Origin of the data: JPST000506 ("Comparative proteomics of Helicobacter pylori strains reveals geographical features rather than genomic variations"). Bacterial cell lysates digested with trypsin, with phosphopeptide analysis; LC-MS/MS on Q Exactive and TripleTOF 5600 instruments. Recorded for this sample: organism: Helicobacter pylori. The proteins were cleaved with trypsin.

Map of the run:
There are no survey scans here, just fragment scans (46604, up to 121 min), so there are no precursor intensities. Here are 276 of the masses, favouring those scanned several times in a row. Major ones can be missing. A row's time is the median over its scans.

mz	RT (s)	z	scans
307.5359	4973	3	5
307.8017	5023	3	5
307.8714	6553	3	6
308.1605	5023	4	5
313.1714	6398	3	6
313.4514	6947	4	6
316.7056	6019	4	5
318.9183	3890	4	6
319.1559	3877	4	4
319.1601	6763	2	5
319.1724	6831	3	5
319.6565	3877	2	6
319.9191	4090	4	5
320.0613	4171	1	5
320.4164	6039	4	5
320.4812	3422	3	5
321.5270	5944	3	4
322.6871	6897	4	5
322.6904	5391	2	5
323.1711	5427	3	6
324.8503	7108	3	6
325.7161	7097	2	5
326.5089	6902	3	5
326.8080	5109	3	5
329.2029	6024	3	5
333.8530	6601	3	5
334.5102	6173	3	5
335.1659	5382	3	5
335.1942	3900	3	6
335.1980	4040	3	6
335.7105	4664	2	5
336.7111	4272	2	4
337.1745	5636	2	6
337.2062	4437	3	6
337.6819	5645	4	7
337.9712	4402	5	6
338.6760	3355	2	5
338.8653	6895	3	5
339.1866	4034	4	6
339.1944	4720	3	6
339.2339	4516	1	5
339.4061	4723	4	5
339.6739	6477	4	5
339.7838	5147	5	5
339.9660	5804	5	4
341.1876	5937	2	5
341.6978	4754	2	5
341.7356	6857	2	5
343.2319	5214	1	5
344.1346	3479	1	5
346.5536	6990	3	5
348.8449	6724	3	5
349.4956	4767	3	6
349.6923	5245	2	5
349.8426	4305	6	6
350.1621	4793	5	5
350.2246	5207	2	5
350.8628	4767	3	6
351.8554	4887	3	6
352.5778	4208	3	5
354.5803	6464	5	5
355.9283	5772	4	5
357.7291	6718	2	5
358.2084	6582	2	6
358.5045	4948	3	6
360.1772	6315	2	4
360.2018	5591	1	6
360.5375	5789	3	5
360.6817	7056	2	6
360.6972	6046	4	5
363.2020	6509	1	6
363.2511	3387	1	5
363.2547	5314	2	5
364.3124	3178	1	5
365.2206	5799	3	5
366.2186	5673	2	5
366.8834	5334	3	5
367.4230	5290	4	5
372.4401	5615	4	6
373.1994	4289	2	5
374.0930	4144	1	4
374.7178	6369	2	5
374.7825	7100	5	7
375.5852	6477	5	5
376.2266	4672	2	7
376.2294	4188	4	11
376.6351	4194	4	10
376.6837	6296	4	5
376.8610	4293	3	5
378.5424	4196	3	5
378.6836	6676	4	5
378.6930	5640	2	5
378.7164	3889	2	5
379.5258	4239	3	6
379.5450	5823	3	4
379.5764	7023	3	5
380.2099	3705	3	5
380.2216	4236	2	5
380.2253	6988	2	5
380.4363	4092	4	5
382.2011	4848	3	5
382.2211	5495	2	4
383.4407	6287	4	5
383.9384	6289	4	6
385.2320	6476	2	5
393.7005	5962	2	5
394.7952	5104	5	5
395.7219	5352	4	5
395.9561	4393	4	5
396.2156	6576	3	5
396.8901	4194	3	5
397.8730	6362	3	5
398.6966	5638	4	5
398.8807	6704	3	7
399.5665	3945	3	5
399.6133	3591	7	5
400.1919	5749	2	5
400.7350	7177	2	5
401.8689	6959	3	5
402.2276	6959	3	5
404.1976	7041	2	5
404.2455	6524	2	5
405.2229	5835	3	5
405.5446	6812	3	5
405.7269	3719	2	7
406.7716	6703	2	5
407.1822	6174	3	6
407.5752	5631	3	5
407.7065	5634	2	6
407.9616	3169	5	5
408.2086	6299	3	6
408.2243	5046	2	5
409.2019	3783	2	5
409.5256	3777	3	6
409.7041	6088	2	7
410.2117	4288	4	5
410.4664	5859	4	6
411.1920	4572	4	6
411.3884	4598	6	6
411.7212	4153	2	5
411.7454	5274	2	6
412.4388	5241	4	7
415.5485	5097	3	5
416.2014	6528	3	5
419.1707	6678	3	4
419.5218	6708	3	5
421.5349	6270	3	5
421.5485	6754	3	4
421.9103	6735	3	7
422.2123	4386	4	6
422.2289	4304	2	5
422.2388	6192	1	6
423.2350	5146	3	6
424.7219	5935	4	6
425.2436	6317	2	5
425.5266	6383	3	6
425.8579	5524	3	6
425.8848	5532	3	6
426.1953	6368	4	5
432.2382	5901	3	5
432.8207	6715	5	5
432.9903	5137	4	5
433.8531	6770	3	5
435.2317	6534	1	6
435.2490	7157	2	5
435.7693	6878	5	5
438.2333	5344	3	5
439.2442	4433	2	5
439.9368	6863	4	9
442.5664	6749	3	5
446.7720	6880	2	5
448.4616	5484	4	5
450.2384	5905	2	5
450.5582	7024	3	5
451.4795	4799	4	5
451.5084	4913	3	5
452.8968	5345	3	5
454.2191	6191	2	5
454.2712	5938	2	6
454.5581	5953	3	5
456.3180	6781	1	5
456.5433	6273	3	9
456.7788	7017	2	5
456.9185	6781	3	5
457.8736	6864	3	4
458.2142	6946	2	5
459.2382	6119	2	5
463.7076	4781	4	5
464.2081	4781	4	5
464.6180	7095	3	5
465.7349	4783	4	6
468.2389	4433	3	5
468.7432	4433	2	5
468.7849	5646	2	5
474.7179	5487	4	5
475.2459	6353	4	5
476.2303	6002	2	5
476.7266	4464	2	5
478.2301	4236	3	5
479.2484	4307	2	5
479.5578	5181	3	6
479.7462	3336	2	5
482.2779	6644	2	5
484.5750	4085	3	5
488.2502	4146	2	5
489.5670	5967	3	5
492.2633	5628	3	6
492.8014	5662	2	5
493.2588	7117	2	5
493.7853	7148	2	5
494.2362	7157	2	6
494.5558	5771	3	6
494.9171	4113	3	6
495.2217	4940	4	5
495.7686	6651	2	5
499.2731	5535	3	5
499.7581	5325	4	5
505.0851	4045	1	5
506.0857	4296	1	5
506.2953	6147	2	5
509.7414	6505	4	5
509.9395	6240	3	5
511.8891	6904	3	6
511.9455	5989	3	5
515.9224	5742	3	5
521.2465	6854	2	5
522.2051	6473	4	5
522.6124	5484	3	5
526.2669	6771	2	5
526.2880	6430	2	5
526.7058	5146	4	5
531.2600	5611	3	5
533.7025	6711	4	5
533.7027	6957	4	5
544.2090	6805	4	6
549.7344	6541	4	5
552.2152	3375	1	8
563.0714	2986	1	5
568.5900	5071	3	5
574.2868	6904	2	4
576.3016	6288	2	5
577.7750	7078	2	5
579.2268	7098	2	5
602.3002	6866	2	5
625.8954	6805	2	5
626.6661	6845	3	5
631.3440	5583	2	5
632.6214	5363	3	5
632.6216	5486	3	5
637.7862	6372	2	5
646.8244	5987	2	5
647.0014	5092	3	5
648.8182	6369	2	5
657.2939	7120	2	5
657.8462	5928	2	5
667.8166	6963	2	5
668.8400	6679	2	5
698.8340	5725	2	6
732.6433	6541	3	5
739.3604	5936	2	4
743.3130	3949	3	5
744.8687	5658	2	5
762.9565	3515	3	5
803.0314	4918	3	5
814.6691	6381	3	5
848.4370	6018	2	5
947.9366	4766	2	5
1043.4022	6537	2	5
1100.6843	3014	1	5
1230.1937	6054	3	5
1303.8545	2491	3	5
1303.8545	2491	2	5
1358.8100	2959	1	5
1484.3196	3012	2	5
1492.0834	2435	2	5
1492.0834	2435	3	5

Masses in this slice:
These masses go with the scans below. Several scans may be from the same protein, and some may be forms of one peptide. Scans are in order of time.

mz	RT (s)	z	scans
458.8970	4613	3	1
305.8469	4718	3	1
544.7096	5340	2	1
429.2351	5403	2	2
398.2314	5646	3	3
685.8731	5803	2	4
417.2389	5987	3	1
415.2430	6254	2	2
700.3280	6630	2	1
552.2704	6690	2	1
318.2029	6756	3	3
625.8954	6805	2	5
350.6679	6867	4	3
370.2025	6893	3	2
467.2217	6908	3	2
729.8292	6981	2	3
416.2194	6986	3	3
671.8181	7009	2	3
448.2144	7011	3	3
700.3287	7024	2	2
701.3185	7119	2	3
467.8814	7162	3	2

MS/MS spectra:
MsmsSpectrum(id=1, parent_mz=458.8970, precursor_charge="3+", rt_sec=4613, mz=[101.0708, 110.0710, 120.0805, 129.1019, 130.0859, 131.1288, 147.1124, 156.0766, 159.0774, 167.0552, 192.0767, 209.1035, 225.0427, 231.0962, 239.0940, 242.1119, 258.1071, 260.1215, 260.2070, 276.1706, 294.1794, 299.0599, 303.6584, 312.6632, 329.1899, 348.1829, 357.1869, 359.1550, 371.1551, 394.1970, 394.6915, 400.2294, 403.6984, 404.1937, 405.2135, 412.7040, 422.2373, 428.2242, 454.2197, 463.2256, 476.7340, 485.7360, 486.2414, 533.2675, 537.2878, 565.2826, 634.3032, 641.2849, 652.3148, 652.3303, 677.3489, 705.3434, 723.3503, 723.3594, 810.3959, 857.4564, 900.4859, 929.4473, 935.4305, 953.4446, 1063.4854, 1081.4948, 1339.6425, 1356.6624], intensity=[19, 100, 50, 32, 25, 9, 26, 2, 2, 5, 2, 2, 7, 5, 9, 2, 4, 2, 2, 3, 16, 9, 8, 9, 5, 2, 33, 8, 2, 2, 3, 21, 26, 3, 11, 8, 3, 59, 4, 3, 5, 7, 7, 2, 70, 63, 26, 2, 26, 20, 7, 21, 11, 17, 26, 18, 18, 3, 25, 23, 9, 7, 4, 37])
Plausible peptides: {"RAEAHSATEQFK": "likely, 75%"}
Interpreted peaks:
101.0708 immonium Q
110.0710 immonium H
120.0805 immonium F
129.1019 y1-H2O
130.0859 y1-NH3
147.1124 y1
159.0774 internal SA
209.1035 internal AH
231.0962 internal TE
242.1119 internal SAT-H2O
258.1071 internal EQ
260.1215 internal SAT
276.1706 y2-H2O
294.1794 y2
329.1899 a3
357.1869 b3
359.1550 internal TEQ
400.2294 a4
403.6984 b8-H2O++
404.1937 b8-NH3++
405.2135 y3-NH3
412.7040 b8++
422.2373 y3
428.2242 b4
533.2675 y4-H2O
537.2878 a5
565.2826 b5
634.3032 b6-H2O
652.3148 b6
652.3303 y5
705.3434 b7-H2O
723.3503 b7
723.3594 y6
810.3959 y7
929.4473 y8-H2O
935.4305 b9-H2O
953.4446 b9
1063.4854 b10-H2O
1081.4948 b10

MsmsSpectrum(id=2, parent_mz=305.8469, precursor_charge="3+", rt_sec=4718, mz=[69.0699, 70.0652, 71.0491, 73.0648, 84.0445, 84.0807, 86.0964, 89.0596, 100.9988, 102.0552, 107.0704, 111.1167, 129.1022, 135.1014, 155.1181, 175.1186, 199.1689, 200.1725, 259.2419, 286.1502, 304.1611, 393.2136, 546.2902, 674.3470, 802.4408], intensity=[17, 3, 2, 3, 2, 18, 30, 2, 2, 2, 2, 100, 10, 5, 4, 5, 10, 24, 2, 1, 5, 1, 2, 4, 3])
Plausible peptides: {"IKQELER": "possible, 50%", "LKQELER": "possible, 50%"}
Interpreted peaks, taking the likeliest candidate:
84.0445 immonium E-H2O
84.0807 immonium K-NH3
86.0964 immonium L/I
102.0552 immonium E
175.1186 y1
286.1502 y2-H2O
304.1611 y2
393.2136 y6-NH3++
546.2902 y4
674.3470 y5
802.4408 y6

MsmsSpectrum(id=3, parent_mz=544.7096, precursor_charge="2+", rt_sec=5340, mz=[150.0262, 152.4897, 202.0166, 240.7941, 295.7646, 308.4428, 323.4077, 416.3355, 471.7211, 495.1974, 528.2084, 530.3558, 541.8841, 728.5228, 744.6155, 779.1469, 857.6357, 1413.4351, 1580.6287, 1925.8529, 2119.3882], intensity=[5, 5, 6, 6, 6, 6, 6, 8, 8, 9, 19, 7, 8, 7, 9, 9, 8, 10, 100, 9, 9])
Plausible peptides: not identified

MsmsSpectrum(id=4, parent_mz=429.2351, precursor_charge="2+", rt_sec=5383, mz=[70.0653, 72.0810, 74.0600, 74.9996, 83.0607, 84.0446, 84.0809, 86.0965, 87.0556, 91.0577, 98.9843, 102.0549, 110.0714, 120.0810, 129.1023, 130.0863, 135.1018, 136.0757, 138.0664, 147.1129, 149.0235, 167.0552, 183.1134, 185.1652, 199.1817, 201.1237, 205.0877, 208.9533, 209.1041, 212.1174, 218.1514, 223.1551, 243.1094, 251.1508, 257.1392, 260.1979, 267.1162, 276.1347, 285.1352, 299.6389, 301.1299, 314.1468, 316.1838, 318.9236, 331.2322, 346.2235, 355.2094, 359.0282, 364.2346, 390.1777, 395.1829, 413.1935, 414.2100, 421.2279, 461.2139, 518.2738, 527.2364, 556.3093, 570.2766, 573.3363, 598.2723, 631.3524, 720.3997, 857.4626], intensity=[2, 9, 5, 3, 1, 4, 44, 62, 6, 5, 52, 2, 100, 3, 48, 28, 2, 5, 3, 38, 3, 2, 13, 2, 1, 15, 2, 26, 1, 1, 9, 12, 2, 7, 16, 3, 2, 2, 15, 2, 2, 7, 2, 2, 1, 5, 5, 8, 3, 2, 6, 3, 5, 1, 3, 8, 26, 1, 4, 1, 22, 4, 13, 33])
Plausible peptides: {"HFQNALK": "confident, 99%"}
Interpreted peaks:
84.0446 immonium Q-NH3
84.0809 immonium K-NH3
86.0965 immonium L/I
87.0556 immonium N
110.0714 immonium H
120.0810 immonium F
129.1023 y1-H2O
130.0863 y1-NH3
147.1129 y1
243.1094 internal QN
257.1392 a2
260.1979 y2
276.1347 internal FQ
285.1352 b2
299.6389 b5++
314.1468 internal QNA
331.2322 y3
390.1777 internal FQN
395.1829 b3-H2O
413.1935 b3
461.2139 internal FQNA
527.2364 b4
556.3093 y5-NH3
570.2766 a5
573.3363 y5
598.2723 b5
720.3997 y6
857.4626 precursor

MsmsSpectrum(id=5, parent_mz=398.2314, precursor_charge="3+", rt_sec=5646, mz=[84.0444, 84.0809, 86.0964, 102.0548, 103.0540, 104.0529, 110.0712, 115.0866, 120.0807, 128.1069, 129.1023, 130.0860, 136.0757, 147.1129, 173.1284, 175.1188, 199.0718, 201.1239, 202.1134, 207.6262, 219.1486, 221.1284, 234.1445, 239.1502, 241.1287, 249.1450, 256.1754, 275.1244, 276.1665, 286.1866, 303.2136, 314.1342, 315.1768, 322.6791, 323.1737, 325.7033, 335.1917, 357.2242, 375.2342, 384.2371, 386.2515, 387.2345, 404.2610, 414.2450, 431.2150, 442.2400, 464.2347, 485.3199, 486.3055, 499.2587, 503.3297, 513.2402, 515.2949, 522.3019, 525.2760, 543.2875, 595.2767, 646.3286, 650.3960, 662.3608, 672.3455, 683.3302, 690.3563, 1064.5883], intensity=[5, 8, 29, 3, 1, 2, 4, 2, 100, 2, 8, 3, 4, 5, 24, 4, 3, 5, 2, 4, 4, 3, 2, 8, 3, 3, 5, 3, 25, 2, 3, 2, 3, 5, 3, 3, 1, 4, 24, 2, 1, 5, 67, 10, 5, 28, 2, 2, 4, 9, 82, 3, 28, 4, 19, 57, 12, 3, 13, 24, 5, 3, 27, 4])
Plausible peptides: {"VRGETFVTRK": "confident, 99%"}
Interpreted peaks:
84.0444 immonium E-H2O
84.0809 immonium K-NH3
102.0548 immonium E
120.0807 b2-NH3++
129.1023 y1-H2O
130.0860 y1-NH3
147.1129 y1
173.1284 internal VT-CO
201.1239 internal VT
239.1502 b2-NH3
256.1754 b2
286.1866 y2-NH3
303.2136 y2
325.7033 y5++
357.2242 internal VTR
386.2515 y3-H2O
387.2345 y3-NH3
404.2610 y3
414.2450 a4
442.2400 b4
485.3199 y4-H2O
486.3055 y4-NH3
503.3297 y4
515.2949 a5
525.2760 b5-H2O
543.2875 b5
650.3960 y5
662.3608 a6
672.3455 b6-H2O
690.3563 b6

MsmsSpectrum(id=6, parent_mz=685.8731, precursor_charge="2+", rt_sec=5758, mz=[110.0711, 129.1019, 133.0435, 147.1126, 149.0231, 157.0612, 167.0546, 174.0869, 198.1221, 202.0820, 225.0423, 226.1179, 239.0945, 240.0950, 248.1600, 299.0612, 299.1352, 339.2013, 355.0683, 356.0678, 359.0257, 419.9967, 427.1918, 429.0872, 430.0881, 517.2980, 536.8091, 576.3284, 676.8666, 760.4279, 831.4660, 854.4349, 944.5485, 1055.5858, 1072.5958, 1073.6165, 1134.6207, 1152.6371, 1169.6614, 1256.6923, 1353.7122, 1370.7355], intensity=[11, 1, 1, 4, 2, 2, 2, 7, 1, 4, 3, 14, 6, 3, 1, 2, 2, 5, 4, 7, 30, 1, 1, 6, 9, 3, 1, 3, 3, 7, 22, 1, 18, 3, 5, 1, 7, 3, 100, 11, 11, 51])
Plausible peptides: {"NSPQLASRPTATK": "confident, 99%"}
Interpreted peaks:
129.1019 y1-H2O
147.1126 y1
174.0869 a2
198.1221 internal PQ-CO
202.0820 b2
226.1179 internal PQ
248.1600 y2
299.1352 b3
339.2013 internal PQL
427.1918 b4
517.2980 y5
536.8091 y10++
576.3284 y11-H2O++
676.8666 precursor-H2O++
760.4279 y7
831.4660 y8
944.5485 y9
1055.5858 y10-NH3
1072.5958 y10
1152.6371 y11-NH3
1169.6614 y11
1256.6923 y12
1370.7355 precursor

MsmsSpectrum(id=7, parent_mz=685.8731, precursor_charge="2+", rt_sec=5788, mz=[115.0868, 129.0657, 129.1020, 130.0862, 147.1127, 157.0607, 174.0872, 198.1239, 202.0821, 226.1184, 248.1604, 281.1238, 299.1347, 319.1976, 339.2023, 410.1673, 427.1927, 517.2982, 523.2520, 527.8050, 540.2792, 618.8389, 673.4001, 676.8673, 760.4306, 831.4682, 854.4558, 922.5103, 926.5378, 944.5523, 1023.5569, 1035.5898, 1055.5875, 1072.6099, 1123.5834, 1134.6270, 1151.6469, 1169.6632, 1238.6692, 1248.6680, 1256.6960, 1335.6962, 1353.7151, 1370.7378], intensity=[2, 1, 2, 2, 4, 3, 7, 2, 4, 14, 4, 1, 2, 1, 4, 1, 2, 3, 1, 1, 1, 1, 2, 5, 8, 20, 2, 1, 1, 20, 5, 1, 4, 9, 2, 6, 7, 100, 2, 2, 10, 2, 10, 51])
The same precursor as scan 6. Recurring here: that scan's y2, y5, y7, y8, y9, y10, y11 and y12.
Plausible peptides: {"NSPQLASRPTATK": "confident, 99%"}
Interpreted peaks:
129.1020 y1-H2O
130.0862 y1-NH3
147.1127 y1
174.0872 a2
198.1239 internal PQ-CO
202.0821 b2
226.1184 internal PQ
248.1604 y2
281.1238 b3-H2O
299.1347 b3
319.1976 y3
339.2023 internal PQL
410.1673 b4-NH3
427.1927 b4
517.2982 y5
523.2520 b5-NH3
527.8050 y10-H2O++
540.2792 b5
673.4001 y6
676.8673 precursor-H2O++
760.4306 y7
831.4682 y8
854.4558 b8
926.5378 y9-H2O
944.5523 y9
1055.5875 y10-NH3
1072.6099 y10
1123.5834 b11
1151.6469 y11-H2O
1169.6632 y11
1256.6960 y12
1370.7378 precursor

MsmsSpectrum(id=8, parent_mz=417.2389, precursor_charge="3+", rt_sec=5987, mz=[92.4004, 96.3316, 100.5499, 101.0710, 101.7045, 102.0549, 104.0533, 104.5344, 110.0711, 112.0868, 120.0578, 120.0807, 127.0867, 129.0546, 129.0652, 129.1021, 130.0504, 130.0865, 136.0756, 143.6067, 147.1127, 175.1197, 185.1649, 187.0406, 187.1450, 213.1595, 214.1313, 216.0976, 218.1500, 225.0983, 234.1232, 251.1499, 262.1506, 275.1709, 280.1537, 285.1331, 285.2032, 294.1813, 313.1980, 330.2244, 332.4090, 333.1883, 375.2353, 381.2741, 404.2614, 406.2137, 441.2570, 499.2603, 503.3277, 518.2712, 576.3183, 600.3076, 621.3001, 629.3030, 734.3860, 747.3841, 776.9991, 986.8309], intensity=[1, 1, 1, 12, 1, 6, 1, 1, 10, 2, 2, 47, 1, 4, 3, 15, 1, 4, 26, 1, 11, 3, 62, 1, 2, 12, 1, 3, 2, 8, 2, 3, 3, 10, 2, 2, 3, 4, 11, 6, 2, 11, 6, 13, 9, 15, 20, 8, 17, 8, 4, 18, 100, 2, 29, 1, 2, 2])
Relative to scan 5, this peptide measures about 57.02 Da heavier. The peaks in common include that scan's y1, y3 and y4. Shifted by that mass: scan 5's b2 to 313.1980, b4 to 499.2603, b5 to 600.3076, b6 to 747.3841.
Plausible peptides: {"[Carbamidomethyl]-VRGETFVTRK": "possible, 55%", "VRGE[Carbamidomethyl]TFVTRK": "unlikely, 5%"}
Interpreted peaks, taking the likeliest candidate:
102.0549 immonium E
112.0868 immonium R-NH3
120.0807 immonium F
129.1021 a1
130.0865 y1-NH3
147.1127 y1
285.2032 a2
313.1980 b2
404.2614 y3
499.2603 b4
503.3277 y4
600.3076 b5
747.3841 b6

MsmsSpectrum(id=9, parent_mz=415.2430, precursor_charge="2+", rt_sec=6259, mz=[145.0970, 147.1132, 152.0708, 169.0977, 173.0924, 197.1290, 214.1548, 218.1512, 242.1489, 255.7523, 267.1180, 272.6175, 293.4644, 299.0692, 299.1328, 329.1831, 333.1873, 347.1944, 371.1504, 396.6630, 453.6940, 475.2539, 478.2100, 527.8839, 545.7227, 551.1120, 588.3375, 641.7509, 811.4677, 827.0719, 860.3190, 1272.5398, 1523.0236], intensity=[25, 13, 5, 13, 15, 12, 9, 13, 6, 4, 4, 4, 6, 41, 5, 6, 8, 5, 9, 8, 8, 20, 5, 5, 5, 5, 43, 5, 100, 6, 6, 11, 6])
Plausible peptides: {"QILQEAK": "confident, 99%"}
Interpreted peaks:
147.1132 y1
214.1548 a2
218.1512 y2
242.1489 b2
329.1831 y3-H2O
347.1944 y3
475.2539 y4
588.3375 y5

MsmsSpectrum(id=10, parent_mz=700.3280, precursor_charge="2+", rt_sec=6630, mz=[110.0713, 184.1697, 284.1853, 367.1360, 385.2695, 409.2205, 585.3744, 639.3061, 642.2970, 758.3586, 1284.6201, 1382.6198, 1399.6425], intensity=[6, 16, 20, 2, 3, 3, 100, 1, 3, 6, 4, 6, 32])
Plausible peptides: {"DGH[Carbamidomethyl]FKPHDFSR": "unlikely, 35%"}
Interpreted peaks:
110.0713 immonium H
367.1360 b3
409.2205 y3
642.2970 b5
758.3586 y6
1284.6201 y10
1399.6425 precursor

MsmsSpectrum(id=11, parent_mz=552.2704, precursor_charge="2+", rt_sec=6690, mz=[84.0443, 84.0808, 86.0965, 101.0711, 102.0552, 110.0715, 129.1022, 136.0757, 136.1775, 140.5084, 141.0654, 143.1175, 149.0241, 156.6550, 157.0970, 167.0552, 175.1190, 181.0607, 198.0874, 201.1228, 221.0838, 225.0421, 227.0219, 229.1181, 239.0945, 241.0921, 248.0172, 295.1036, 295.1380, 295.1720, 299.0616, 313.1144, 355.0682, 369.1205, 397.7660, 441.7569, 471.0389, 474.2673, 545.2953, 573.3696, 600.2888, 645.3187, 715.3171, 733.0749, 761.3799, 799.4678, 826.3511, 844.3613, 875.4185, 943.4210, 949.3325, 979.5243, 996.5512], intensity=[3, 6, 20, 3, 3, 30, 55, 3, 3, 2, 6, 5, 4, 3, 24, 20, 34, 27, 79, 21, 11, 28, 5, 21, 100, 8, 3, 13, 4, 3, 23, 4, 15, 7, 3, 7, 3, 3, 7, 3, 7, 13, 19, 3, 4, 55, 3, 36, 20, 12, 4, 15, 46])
Plausible peptides: {"VENSEAALDR": "confident, 98%"}
Interpreted peaks:
84.0443 immonium E-H2O
86.0965 immonium L/I
102.0552 immonium E
175.1190 y1
201.1228 a2
229.1181 b2
474.2673 y4
761.3799 y7
875.4185 y8

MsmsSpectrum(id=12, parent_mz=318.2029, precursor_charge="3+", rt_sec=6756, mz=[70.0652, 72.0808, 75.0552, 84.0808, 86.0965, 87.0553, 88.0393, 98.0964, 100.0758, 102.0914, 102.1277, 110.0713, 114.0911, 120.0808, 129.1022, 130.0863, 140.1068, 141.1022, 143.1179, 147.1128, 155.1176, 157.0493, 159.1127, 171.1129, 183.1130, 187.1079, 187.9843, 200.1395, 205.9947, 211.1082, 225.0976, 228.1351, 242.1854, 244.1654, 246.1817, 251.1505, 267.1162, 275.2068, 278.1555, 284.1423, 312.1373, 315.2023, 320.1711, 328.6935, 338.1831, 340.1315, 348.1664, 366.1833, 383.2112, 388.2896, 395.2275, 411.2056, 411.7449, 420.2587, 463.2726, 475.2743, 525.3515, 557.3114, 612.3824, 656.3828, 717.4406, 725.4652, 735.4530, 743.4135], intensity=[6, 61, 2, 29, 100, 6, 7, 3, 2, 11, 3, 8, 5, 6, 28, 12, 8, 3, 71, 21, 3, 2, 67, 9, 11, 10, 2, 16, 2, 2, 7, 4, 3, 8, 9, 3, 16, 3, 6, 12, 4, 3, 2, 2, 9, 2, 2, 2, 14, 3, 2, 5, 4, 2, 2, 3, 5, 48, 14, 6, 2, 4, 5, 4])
Plausible peptides: {"LNLSHLKK": "confident, 99%"}
Interpreted peaks:
84.0808 immonium K-NH3
86.0965 immonium L/I
87.0553 immonium N
110.0713 immonium H
129.1022 y1-H2O
130.0863 y1-NH3
147.1128 y1
200.1395 a2
211.1082 b2-NH3
228.1351 b2
275.2068 y2
320.1711 internal LSH-H2O
338.1831 internal LSH
388.2896 y3
411.7449 y7-NH3++
420.2587 y7++
525.3515 y4
612.3824 y5
725.4652 y6

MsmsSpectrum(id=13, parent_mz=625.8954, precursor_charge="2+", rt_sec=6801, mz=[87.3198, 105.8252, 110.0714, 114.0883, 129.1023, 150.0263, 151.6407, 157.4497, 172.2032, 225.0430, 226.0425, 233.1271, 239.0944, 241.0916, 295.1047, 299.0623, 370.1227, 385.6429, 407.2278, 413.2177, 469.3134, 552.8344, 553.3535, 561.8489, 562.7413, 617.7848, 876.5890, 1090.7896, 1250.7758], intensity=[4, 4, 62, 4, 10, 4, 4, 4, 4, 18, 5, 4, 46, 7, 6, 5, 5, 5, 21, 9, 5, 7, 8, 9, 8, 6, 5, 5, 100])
Plausible peptides: no confident match

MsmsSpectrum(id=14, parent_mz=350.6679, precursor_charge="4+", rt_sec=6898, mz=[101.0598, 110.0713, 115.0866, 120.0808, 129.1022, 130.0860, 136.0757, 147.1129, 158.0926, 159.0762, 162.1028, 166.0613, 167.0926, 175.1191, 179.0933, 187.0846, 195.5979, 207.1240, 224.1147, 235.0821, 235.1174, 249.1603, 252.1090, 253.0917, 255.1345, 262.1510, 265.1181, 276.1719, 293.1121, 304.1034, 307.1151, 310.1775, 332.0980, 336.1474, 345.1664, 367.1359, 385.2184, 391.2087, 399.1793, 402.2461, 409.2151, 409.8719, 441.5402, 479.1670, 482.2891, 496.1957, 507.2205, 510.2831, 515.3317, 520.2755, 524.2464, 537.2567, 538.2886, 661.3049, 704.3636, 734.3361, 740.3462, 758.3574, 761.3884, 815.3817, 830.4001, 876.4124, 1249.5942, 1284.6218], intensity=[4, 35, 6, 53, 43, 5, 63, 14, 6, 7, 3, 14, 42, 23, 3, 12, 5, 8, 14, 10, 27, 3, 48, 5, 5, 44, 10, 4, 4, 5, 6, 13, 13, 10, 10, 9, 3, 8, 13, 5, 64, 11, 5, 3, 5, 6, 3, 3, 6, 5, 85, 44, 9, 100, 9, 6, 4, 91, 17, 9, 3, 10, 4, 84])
Plausible peptides: {"[Carbamidomethyl]-DGHFKPHDFSR": "likely, 65%", "DGH[Carbamidomethyl]FKPHDFSR": "unlikely, 10%"}
Interpreted peaks, taking the likeliest candidate:
110.0713 immonium H
120.0808 immonium F
158.0926 y1-NH3
175.1191 y1
207.1240 internal PH-CO
235.1174 internal PH
253.0917 internal HD
262.1510 y2
276.1719 internal FK
367.1359 b3
391.2087 y3-H2O
409.2151 y3
409.8719 y10+++
496.1957 b4-H2O
507.2205 y4-NH3
510.2831 internal HFKP
524.2464 y4
661.3049 y5
740.3462 y6-H2O
758.3574 y6
876.4124 b7

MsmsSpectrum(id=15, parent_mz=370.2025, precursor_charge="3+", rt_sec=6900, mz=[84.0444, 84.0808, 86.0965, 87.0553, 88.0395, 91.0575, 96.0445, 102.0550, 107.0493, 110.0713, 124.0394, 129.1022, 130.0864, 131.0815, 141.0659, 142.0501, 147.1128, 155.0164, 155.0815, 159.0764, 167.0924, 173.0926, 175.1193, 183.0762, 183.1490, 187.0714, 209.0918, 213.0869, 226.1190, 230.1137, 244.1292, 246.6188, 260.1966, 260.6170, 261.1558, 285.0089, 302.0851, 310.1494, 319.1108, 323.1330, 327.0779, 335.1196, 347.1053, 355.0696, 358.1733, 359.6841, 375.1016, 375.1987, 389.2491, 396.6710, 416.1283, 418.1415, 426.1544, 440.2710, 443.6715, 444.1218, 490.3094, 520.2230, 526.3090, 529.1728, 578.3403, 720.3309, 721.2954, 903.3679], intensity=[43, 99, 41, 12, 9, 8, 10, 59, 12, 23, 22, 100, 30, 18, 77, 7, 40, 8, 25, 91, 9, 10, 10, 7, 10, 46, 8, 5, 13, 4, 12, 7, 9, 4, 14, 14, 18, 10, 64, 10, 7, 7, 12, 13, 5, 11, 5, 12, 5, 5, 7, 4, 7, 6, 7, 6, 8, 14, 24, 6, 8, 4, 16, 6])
Plausible peptides: {"HSTH[Carbamidomethyl]VVMLK": "possible, 45%", "H[Carbamidomethyl]STHVVMLK": "unlikely, 25%", "[Carbamidomethyl]-HSTHVVMLK": "unlikely, 5%"}
Interpreted peaks, taking the likeliest candidate:
84.0808 immonium K-NH3
86.0965 immonium L/I
110.0713 immonium H
129.1022 y1-H2O
130.0864 y1-NH3
147.1128 y1
260.1966 y2
260.6170 b4++
310.1494 b5++
359.6841 b6++
490.3094 y4
520.2230 b4

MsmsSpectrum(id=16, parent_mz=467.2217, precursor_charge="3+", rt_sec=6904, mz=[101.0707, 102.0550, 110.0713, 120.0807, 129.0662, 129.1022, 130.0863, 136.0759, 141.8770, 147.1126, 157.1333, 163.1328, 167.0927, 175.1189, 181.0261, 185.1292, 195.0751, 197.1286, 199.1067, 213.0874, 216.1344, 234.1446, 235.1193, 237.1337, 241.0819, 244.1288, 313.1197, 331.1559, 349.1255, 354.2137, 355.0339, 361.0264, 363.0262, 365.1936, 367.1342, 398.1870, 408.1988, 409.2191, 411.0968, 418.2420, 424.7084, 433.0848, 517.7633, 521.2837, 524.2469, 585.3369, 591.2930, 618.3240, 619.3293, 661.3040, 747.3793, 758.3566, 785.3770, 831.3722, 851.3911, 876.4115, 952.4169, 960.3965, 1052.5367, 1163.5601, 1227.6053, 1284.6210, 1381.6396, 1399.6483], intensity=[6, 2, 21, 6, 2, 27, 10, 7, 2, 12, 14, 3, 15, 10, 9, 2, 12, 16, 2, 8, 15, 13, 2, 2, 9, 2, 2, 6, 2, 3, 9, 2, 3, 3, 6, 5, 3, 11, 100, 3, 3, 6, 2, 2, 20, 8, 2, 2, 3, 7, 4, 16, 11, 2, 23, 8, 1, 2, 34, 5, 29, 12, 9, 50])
Plausible peptides: {"DGH[Carbamidomethyl]FKPHDFSR": "possible, 55%", "[Carbamidomethyl]-DGHFKPHDFSR": "unlikely, 10%", "D[Carbamidomethyl]GHFKPHDFSR": "unlikely, 5%"}
Interpreted peaks, taking the likeliest candidate:
110.0713 immonium H
120.0807 immonium F
175.1189 y1
331.1559 y5++
349.1255 b3-H2O
367.1342 b3
409.2191 y3
524.2469 y4
661.3040 y5
758.3566 y6
876.4115 b7
1227.6053 y9
1284.6210 y10
1399.6483 precursor

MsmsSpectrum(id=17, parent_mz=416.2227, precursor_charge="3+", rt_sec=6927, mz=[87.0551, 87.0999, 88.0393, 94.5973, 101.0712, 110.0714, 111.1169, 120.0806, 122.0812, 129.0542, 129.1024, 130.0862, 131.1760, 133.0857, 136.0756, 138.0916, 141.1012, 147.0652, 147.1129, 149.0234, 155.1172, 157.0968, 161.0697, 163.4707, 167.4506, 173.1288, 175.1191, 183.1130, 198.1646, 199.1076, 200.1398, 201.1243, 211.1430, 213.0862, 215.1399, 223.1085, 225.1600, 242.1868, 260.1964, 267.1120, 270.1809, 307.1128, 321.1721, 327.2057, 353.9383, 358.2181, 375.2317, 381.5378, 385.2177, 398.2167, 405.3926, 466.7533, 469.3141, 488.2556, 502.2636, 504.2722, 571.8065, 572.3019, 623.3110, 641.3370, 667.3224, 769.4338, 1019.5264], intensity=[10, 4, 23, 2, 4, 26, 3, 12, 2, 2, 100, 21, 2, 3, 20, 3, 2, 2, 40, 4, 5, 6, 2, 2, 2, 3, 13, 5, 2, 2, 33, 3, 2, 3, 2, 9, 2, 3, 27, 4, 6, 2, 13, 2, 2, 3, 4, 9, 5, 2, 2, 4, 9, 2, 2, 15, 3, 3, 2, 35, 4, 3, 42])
Plausible peptides: {"NLSYKHESLR": "confident, 99%"}
Interpreted peaks:
87.0551 a1
110.0714 immonium H
136.0756 immonium Y
175.1191 y1
200.1398 a2
321.1721 y5++
375.2317 y3
385.2177 y6++
466.7533 y7++
504.2722 y4
641.3370 y5
769.4338 y6
1019.5264 y8

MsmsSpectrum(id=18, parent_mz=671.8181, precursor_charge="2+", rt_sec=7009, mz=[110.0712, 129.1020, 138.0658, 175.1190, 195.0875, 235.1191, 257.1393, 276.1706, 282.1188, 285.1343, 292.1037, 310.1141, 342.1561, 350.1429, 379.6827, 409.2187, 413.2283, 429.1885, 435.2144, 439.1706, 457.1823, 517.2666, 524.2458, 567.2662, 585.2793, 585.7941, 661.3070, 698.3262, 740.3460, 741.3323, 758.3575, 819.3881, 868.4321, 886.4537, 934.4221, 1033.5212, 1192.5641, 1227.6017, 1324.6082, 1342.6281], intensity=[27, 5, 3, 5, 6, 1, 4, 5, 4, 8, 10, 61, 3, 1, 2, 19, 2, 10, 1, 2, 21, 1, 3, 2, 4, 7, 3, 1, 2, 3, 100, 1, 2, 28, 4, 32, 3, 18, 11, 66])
Plausible peptides: {"DGHFKPHDFSR": "confident, 99%"}
Interpreted peaks:
110.0712 immonium H
175.1190 y1
195.0875 internal GH
235.1191 internal PH
257.1393 internal HF-CO
276.1706 internal FK
282.1188 a3
285.1343 internal HF
292.1037 b3-H2O
310.1141 b3
342.1561 internal GHF
350.1429 internal PHD
379.6827 y6++
409.2187 y3
413.2283 internal HFK
429.1885 a4
435.2144 y7-NH3++
439.1706 b4-H2O
457.1823 b4
517.2666 y8++
524.2458 y4
567.2662 b5-H2O
585.2793 b5
585.7941 y9++
661.3070 y5
740.3460 y6-H2O
741.3323 y6-NH3
758.3575 y6
819.3881 b7
886.4537 y7
934.4221 b8
1033.5212 y8
1227.6017 y10
1342.6281 precursor

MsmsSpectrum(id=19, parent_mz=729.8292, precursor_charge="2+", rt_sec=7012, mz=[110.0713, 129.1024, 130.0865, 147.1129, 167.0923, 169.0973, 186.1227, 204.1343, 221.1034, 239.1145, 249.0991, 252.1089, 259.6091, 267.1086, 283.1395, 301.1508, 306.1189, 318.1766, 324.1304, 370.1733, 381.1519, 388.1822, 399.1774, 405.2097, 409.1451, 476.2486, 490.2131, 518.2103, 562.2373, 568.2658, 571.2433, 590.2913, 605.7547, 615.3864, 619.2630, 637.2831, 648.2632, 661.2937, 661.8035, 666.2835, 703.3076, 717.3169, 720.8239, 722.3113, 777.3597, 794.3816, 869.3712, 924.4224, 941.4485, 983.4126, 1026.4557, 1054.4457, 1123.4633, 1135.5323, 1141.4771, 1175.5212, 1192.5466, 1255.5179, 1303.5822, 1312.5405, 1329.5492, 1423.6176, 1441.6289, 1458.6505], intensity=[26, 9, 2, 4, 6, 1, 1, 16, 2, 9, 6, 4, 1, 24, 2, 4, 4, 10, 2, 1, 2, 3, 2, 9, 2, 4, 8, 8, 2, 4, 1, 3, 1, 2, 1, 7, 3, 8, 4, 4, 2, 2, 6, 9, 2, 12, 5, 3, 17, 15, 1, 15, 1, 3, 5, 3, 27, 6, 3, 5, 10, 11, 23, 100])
Plausible peptides: {"HEGH[Carbamidomethyl]FGFNASNGK": "probable, 90%"}
Interpreted peaks:
110.0713 immonium H
129.1024 y1-H2O
130.0865 y1-NH3
147.1129 y1
186.1227 y2-H2O
204.1343 y2
239.1145 a2
249.0991 b2-H2O
252.1089 internal GH[Carbamidomethyl]
267.1086 b2
301.1508 y3-NH3
306.1189 b3-H2O
318.1766 y3
324.1304 b3
381.1519 internal EGH[Carbamidomethyl]
388.1822 y4-NH3
399.1774 internal GH[Carbamidomethyl]F
405.2097 y4
476.2486 y5
490.2131 a4
518.2103 b4
562.2373 b10-H2O++
568.2658 y10++
571.2433 b10++
590.2913 y6
619.2630 b11-H2O++
648.2632 b12-NH3++
661.2937 y12++
720.8239 precursor-H2O++
722.3113 b6
777.3597 y8-NH3
794.3816 y8
869.3712 b7
924.4224 y9-NH3
941.4485 y9
983.4126 b8
1026.4557 a9
1054.4457 b9
1123.4633 b10-H2O
1135.5323 y10
1141.4771 b10
1175.5212 y11-NH3
1192.5466 y11
1255.5179 b11
1303.5822 y12-H2O
1312.5405 b12
1458.6505 precursor

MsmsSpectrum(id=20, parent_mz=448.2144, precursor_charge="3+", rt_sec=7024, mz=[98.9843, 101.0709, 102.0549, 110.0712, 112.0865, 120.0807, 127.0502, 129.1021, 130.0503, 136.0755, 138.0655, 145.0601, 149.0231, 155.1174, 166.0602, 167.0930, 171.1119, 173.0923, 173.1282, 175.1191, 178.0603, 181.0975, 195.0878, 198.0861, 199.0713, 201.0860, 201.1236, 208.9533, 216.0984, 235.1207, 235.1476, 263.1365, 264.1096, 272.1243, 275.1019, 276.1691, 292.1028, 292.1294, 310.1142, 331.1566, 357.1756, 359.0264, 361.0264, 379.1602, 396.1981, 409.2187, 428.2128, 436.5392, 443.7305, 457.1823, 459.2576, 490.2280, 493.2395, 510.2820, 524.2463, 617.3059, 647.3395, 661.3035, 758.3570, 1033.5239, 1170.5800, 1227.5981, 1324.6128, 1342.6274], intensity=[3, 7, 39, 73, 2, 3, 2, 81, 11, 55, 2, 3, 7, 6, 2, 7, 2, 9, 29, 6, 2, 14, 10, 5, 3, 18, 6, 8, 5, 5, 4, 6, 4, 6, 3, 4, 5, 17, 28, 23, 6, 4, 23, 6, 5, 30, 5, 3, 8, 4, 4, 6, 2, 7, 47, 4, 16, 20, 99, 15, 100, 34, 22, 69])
The same neutral mass as scan 18, at another charge and at about the same time. Shared peaks include scan 18's b4, y1, y3, y4, y5, y6, y8 and y10.
Plausible peptides: {"DGHFKPHDFSR": "confident, 99%"}
Interpreted peaks:
110.0712 immonium H
112.0865 immonium R-NH3
120.0807 immonium F
145.0601 a2
167.0930 internal GH-CO
175.1191 y1
195.0878 internal GH
235.1207 internal PH
276.1691 internal FK
292.1028 b3-H2O
310.1142 b3
331.1566 y5++
409.2187 y3
443.7305 y7++
457.1823 b4
510.2820 internal HFKP
524.2463 y4
661.3035 y5
758.3570 y6
1033.5239 y8
1170.5800 y9
1227.5981 y10
1342.6274 precursor

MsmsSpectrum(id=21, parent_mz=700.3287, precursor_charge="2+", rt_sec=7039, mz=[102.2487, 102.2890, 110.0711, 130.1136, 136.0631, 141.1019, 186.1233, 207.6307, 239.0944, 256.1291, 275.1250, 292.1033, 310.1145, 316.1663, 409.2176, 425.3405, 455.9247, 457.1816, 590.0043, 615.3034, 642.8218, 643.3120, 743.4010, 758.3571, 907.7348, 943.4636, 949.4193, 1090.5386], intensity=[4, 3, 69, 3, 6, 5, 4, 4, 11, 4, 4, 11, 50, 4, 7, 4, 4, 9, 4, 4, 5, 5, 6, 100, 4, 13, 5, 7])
Relative to scan 18, this peptide measures about 57.02 Da heavier. Shared peaks include scan 18's b3, b4, y3 and y6. Shifted by that mass: scan 18's y7 to 943.4636, y8 to 1090.5386.
Plausible peptides: {"DGHFK[Carbamidomethyl]PHDFSR": "probable, 90%"}
Interpreted peaks:
110.0711 immonium H
292.1033 b3-H2O
310.1145 b3
409.2176 y3
457.1816 b4
758.3571 y6
943.4636 y7
1090.5386 y8

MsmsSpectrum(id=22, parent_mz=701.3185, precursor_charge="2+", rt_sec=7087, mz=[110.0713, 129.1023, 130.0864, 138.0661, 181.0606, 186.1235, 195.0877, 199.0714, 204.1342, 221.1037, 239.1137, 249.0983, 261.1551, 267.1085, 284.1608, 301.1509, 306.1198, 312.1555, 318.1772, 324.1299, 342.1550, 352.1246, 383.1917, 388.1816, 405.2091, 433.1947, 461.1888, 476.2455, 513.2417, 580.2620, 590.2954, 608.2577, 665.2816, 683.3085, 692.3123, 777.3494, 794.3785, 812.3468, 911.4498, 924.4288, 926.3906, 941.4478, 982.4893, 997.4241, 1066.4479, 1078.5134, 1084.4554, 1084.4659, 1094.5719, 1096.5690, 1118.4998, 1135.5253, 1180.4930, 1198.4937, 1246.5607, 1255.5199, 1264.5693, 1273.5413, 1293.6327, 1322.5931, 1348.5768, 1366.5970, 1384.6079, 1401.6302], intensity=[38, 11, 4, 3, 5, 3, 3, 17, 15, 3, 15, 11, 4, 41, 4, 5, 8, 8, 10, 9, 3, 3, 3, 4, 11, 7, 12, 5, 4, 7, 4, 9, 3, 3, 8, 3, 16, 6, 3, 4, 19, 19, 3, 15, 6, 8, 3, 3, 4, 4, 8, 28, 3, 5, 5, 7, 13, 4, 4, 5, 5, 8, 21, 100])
Against scan 19, the neutral mass is about 57.02 Da lighter. Shared peaks include that scan's b2, b3, y2, y3, y4, y5, y8 and y9. Shifted by that mass: scan 19's b4 to 461.1888, b6 to 665.2816, b7 to 812.3468, b8 to 926.3906, b9 to 997.4241.
Plausible peptides: {"HEGHFGFNASNGK": "confident, 99%"}
Interpreted peaks:
110.0713 immonium H
129.1023 y1-H2O
130.0864 y1-NH3
186.1235 y2-H2O
195.0877 internal GH
204.1342 y2
239.1137 a2
249.0983 b2-H2O
267.1085 b2
301.1509 y3-NH3
306.1198 b3-H2O
318.1772 y3
324.1299 b3
342.1550 internal GHF
388.1816 y4-NH3
405.2091 y4
433.1947 a4
461.1888 b4
476.2455 y5
580.2620 a5
608.2577 b5
665.2816 b6
692.3123 precursor-H2O++
777.3494 y8-NH3
794.3785 y8
812.3468 b7
924.4288 y9-NH3
926.3906 b8
941.4478 y9
997.4241 b9
1066.4479 b10-H2O
1078.5134 y10
1084.4554 b10
1118.4998 y11-NH3
1135.5253 y11
1180.4930 b11-H2O
1198.4937 b11
1246.5607 y12-H2O
1255.5199 b12
1264.5693 y12
1401.6302 precursor

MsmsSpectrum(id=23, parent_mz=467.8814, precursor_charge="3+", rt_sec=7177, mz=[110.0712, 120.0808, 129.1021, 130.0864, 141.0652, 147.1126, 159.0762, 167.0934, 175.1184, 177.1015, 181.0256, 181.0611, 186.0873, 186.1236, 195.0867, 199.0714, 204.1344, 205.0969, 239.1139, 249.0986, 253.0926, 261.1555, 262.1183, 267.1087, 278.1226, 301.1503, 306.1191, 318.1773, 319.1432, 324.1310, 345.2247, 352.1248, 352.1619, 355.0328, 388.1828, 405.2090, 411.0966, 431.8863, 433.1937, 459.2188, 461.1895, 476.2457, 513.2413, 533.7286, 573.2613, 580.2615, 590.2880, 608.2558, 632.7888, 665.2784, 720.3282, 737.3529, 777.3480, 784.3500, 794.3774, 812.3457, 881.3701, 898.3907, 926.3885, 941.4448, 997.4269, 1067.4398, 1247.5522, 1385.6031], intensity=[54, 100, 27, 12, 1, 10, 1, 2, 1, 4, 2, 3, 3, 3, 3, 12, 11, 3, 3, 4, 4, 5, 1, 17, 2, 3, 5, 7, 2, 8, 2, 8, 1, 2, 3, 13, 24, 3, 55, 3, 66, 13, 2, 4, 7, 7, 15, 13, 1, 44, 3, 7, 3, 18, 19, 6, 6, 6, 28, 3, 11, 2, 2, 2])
Same neutral mass as scan 22, in a different charge state. Recurring here: scan 22's b8, b9, y2, y3, y4, y5, y8 and y9.
Plausible peptides: {"HEGHFGFNASNGK": "confident, 99%"}
Interpreted peaks:
110.0712 immonium H
120.0808 immonium F
129.1021 y1-H2O
130.0864 y1-NH3
141.0652 internal AS-H2O
147.1126 y1
159.0762 internal AS
167.0934 internal GH-CO
177.1015 internal FG-CO
186.0873 internal NA
186.1236 y2-H2O
195.0867 internal GH
204.1344 y2
205.0969 internal FG
239.1139 a2
249.0986 b2-H2O
262.1183 internal FN
267.1087 b2
301.1503 y3-NH3
306.1191 b3-H2O
318.1773 y3
324.1310 b3
388.1828 y4-NH3
405.2090 y4
433.1937 a4
459.2188 y5-NH3
461.1895 b4
476.2457 y5
533.7286 b10-H2O++
573.2613 y6-NH3
580.2615 a5
590.2880 y6
608.2558 b5
632.7888 y12++
665.2784 b6
720.3282 y7-NH3
737.3529 y7
777.3480 y8-NH3
784.3500 a7
794.3774 y8
812.3457 b7
898.3907 a8
926.3885 b8
941.4448 y9
997.4269 b9
1067.4398 b10-NH3
1247.5522 y12-NH3

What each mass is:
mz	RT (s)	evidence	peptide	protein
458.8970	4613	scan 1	RAEAHSATEQFK (uncertain)	-
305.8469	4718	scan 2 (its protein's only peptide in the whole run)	IKQELER (I or L uncertain)	prfB (rests on one peptide)
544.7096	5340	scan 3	unknown	-
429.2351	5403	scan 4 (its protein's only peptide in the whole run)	HFQNALK	Outer membrane efflux protein (A0AAD1G2Z6) (rests on one peptide)
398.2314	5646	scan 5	VRGETFVTRK	gmd
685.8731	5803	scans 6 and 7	NSPQLASRPTATK	alpB
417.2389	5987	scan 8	[Carbamidomethyl]-VRGETFVTRK (uncertain)	gmd, if the peptide is right
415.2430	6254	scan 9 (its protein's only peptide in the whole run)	QILQEAK	DNA 3'-5' helicase (A0A1A9H9X7) (rests on one peptide)
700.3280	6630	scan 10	DGH[Carbamidomethyl]FKPHDFSR (only a guess)	Alcohol dehydrogenase (A0ABD4B6E0), if the peptide is right
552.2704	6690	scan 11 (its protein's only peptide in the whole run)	VENSEAALDR	Flagellar biosynthesis protein FlgM (A0A2T6PSN7) (rests on one peptide)
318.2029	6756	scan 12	LNLSHLKK	gmd
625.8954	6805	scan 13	unknown	-
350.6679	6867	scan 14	[Carbamidomethyl]-DGHFKPHDFSR (uncertain)	Alcohol dehydrogenase (A0ABD4B6E0), if the peptide is right
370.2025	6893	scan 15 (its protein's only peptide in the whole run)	HSTH[Carbamidomethyl]VVMLK (only a guess)	ABC transporter ATP-binding protein (A0A1Q4IDR6) (or a close relative), if the peptide is right (rests on one peptide)
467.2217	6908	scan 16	DGH[Carbamidomethyl]FKPHDFSR (uncertain)	Alcohol dehydrogenase (A0ABD4B6E0), if the peptide is right
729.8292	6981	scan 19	HEGH[Carbamidomethyl]FGFNASNGK	groEL
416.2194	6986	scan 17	NLSYKHESLR	rlpA
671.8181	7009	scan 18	DGHFKPHDFSR	Alcohol dehydrogenase (A0ABD4B6E0)
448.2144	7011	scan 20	DGHFKPHDFSR	Alcohol dehydrogenase (A0ABD4B6E0)
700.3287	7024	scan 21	DGHFK[Carbamidomethyl]PHDFSR	Alcohol dehydrogenase (A0ABD4B6E0)
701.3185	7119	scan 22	HEGHFGFNASNGK	groEL
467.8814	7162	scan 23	HEGHFGFNASNGK	groEL

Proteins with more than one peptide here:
- Scans 5 and 12: 2 peptides of GDP-mannose 4,6-dehydratase (gmd, O24885). These scans cover residues 193-202 and 302-309 of its 381 residues. Scan 8 may belong here too.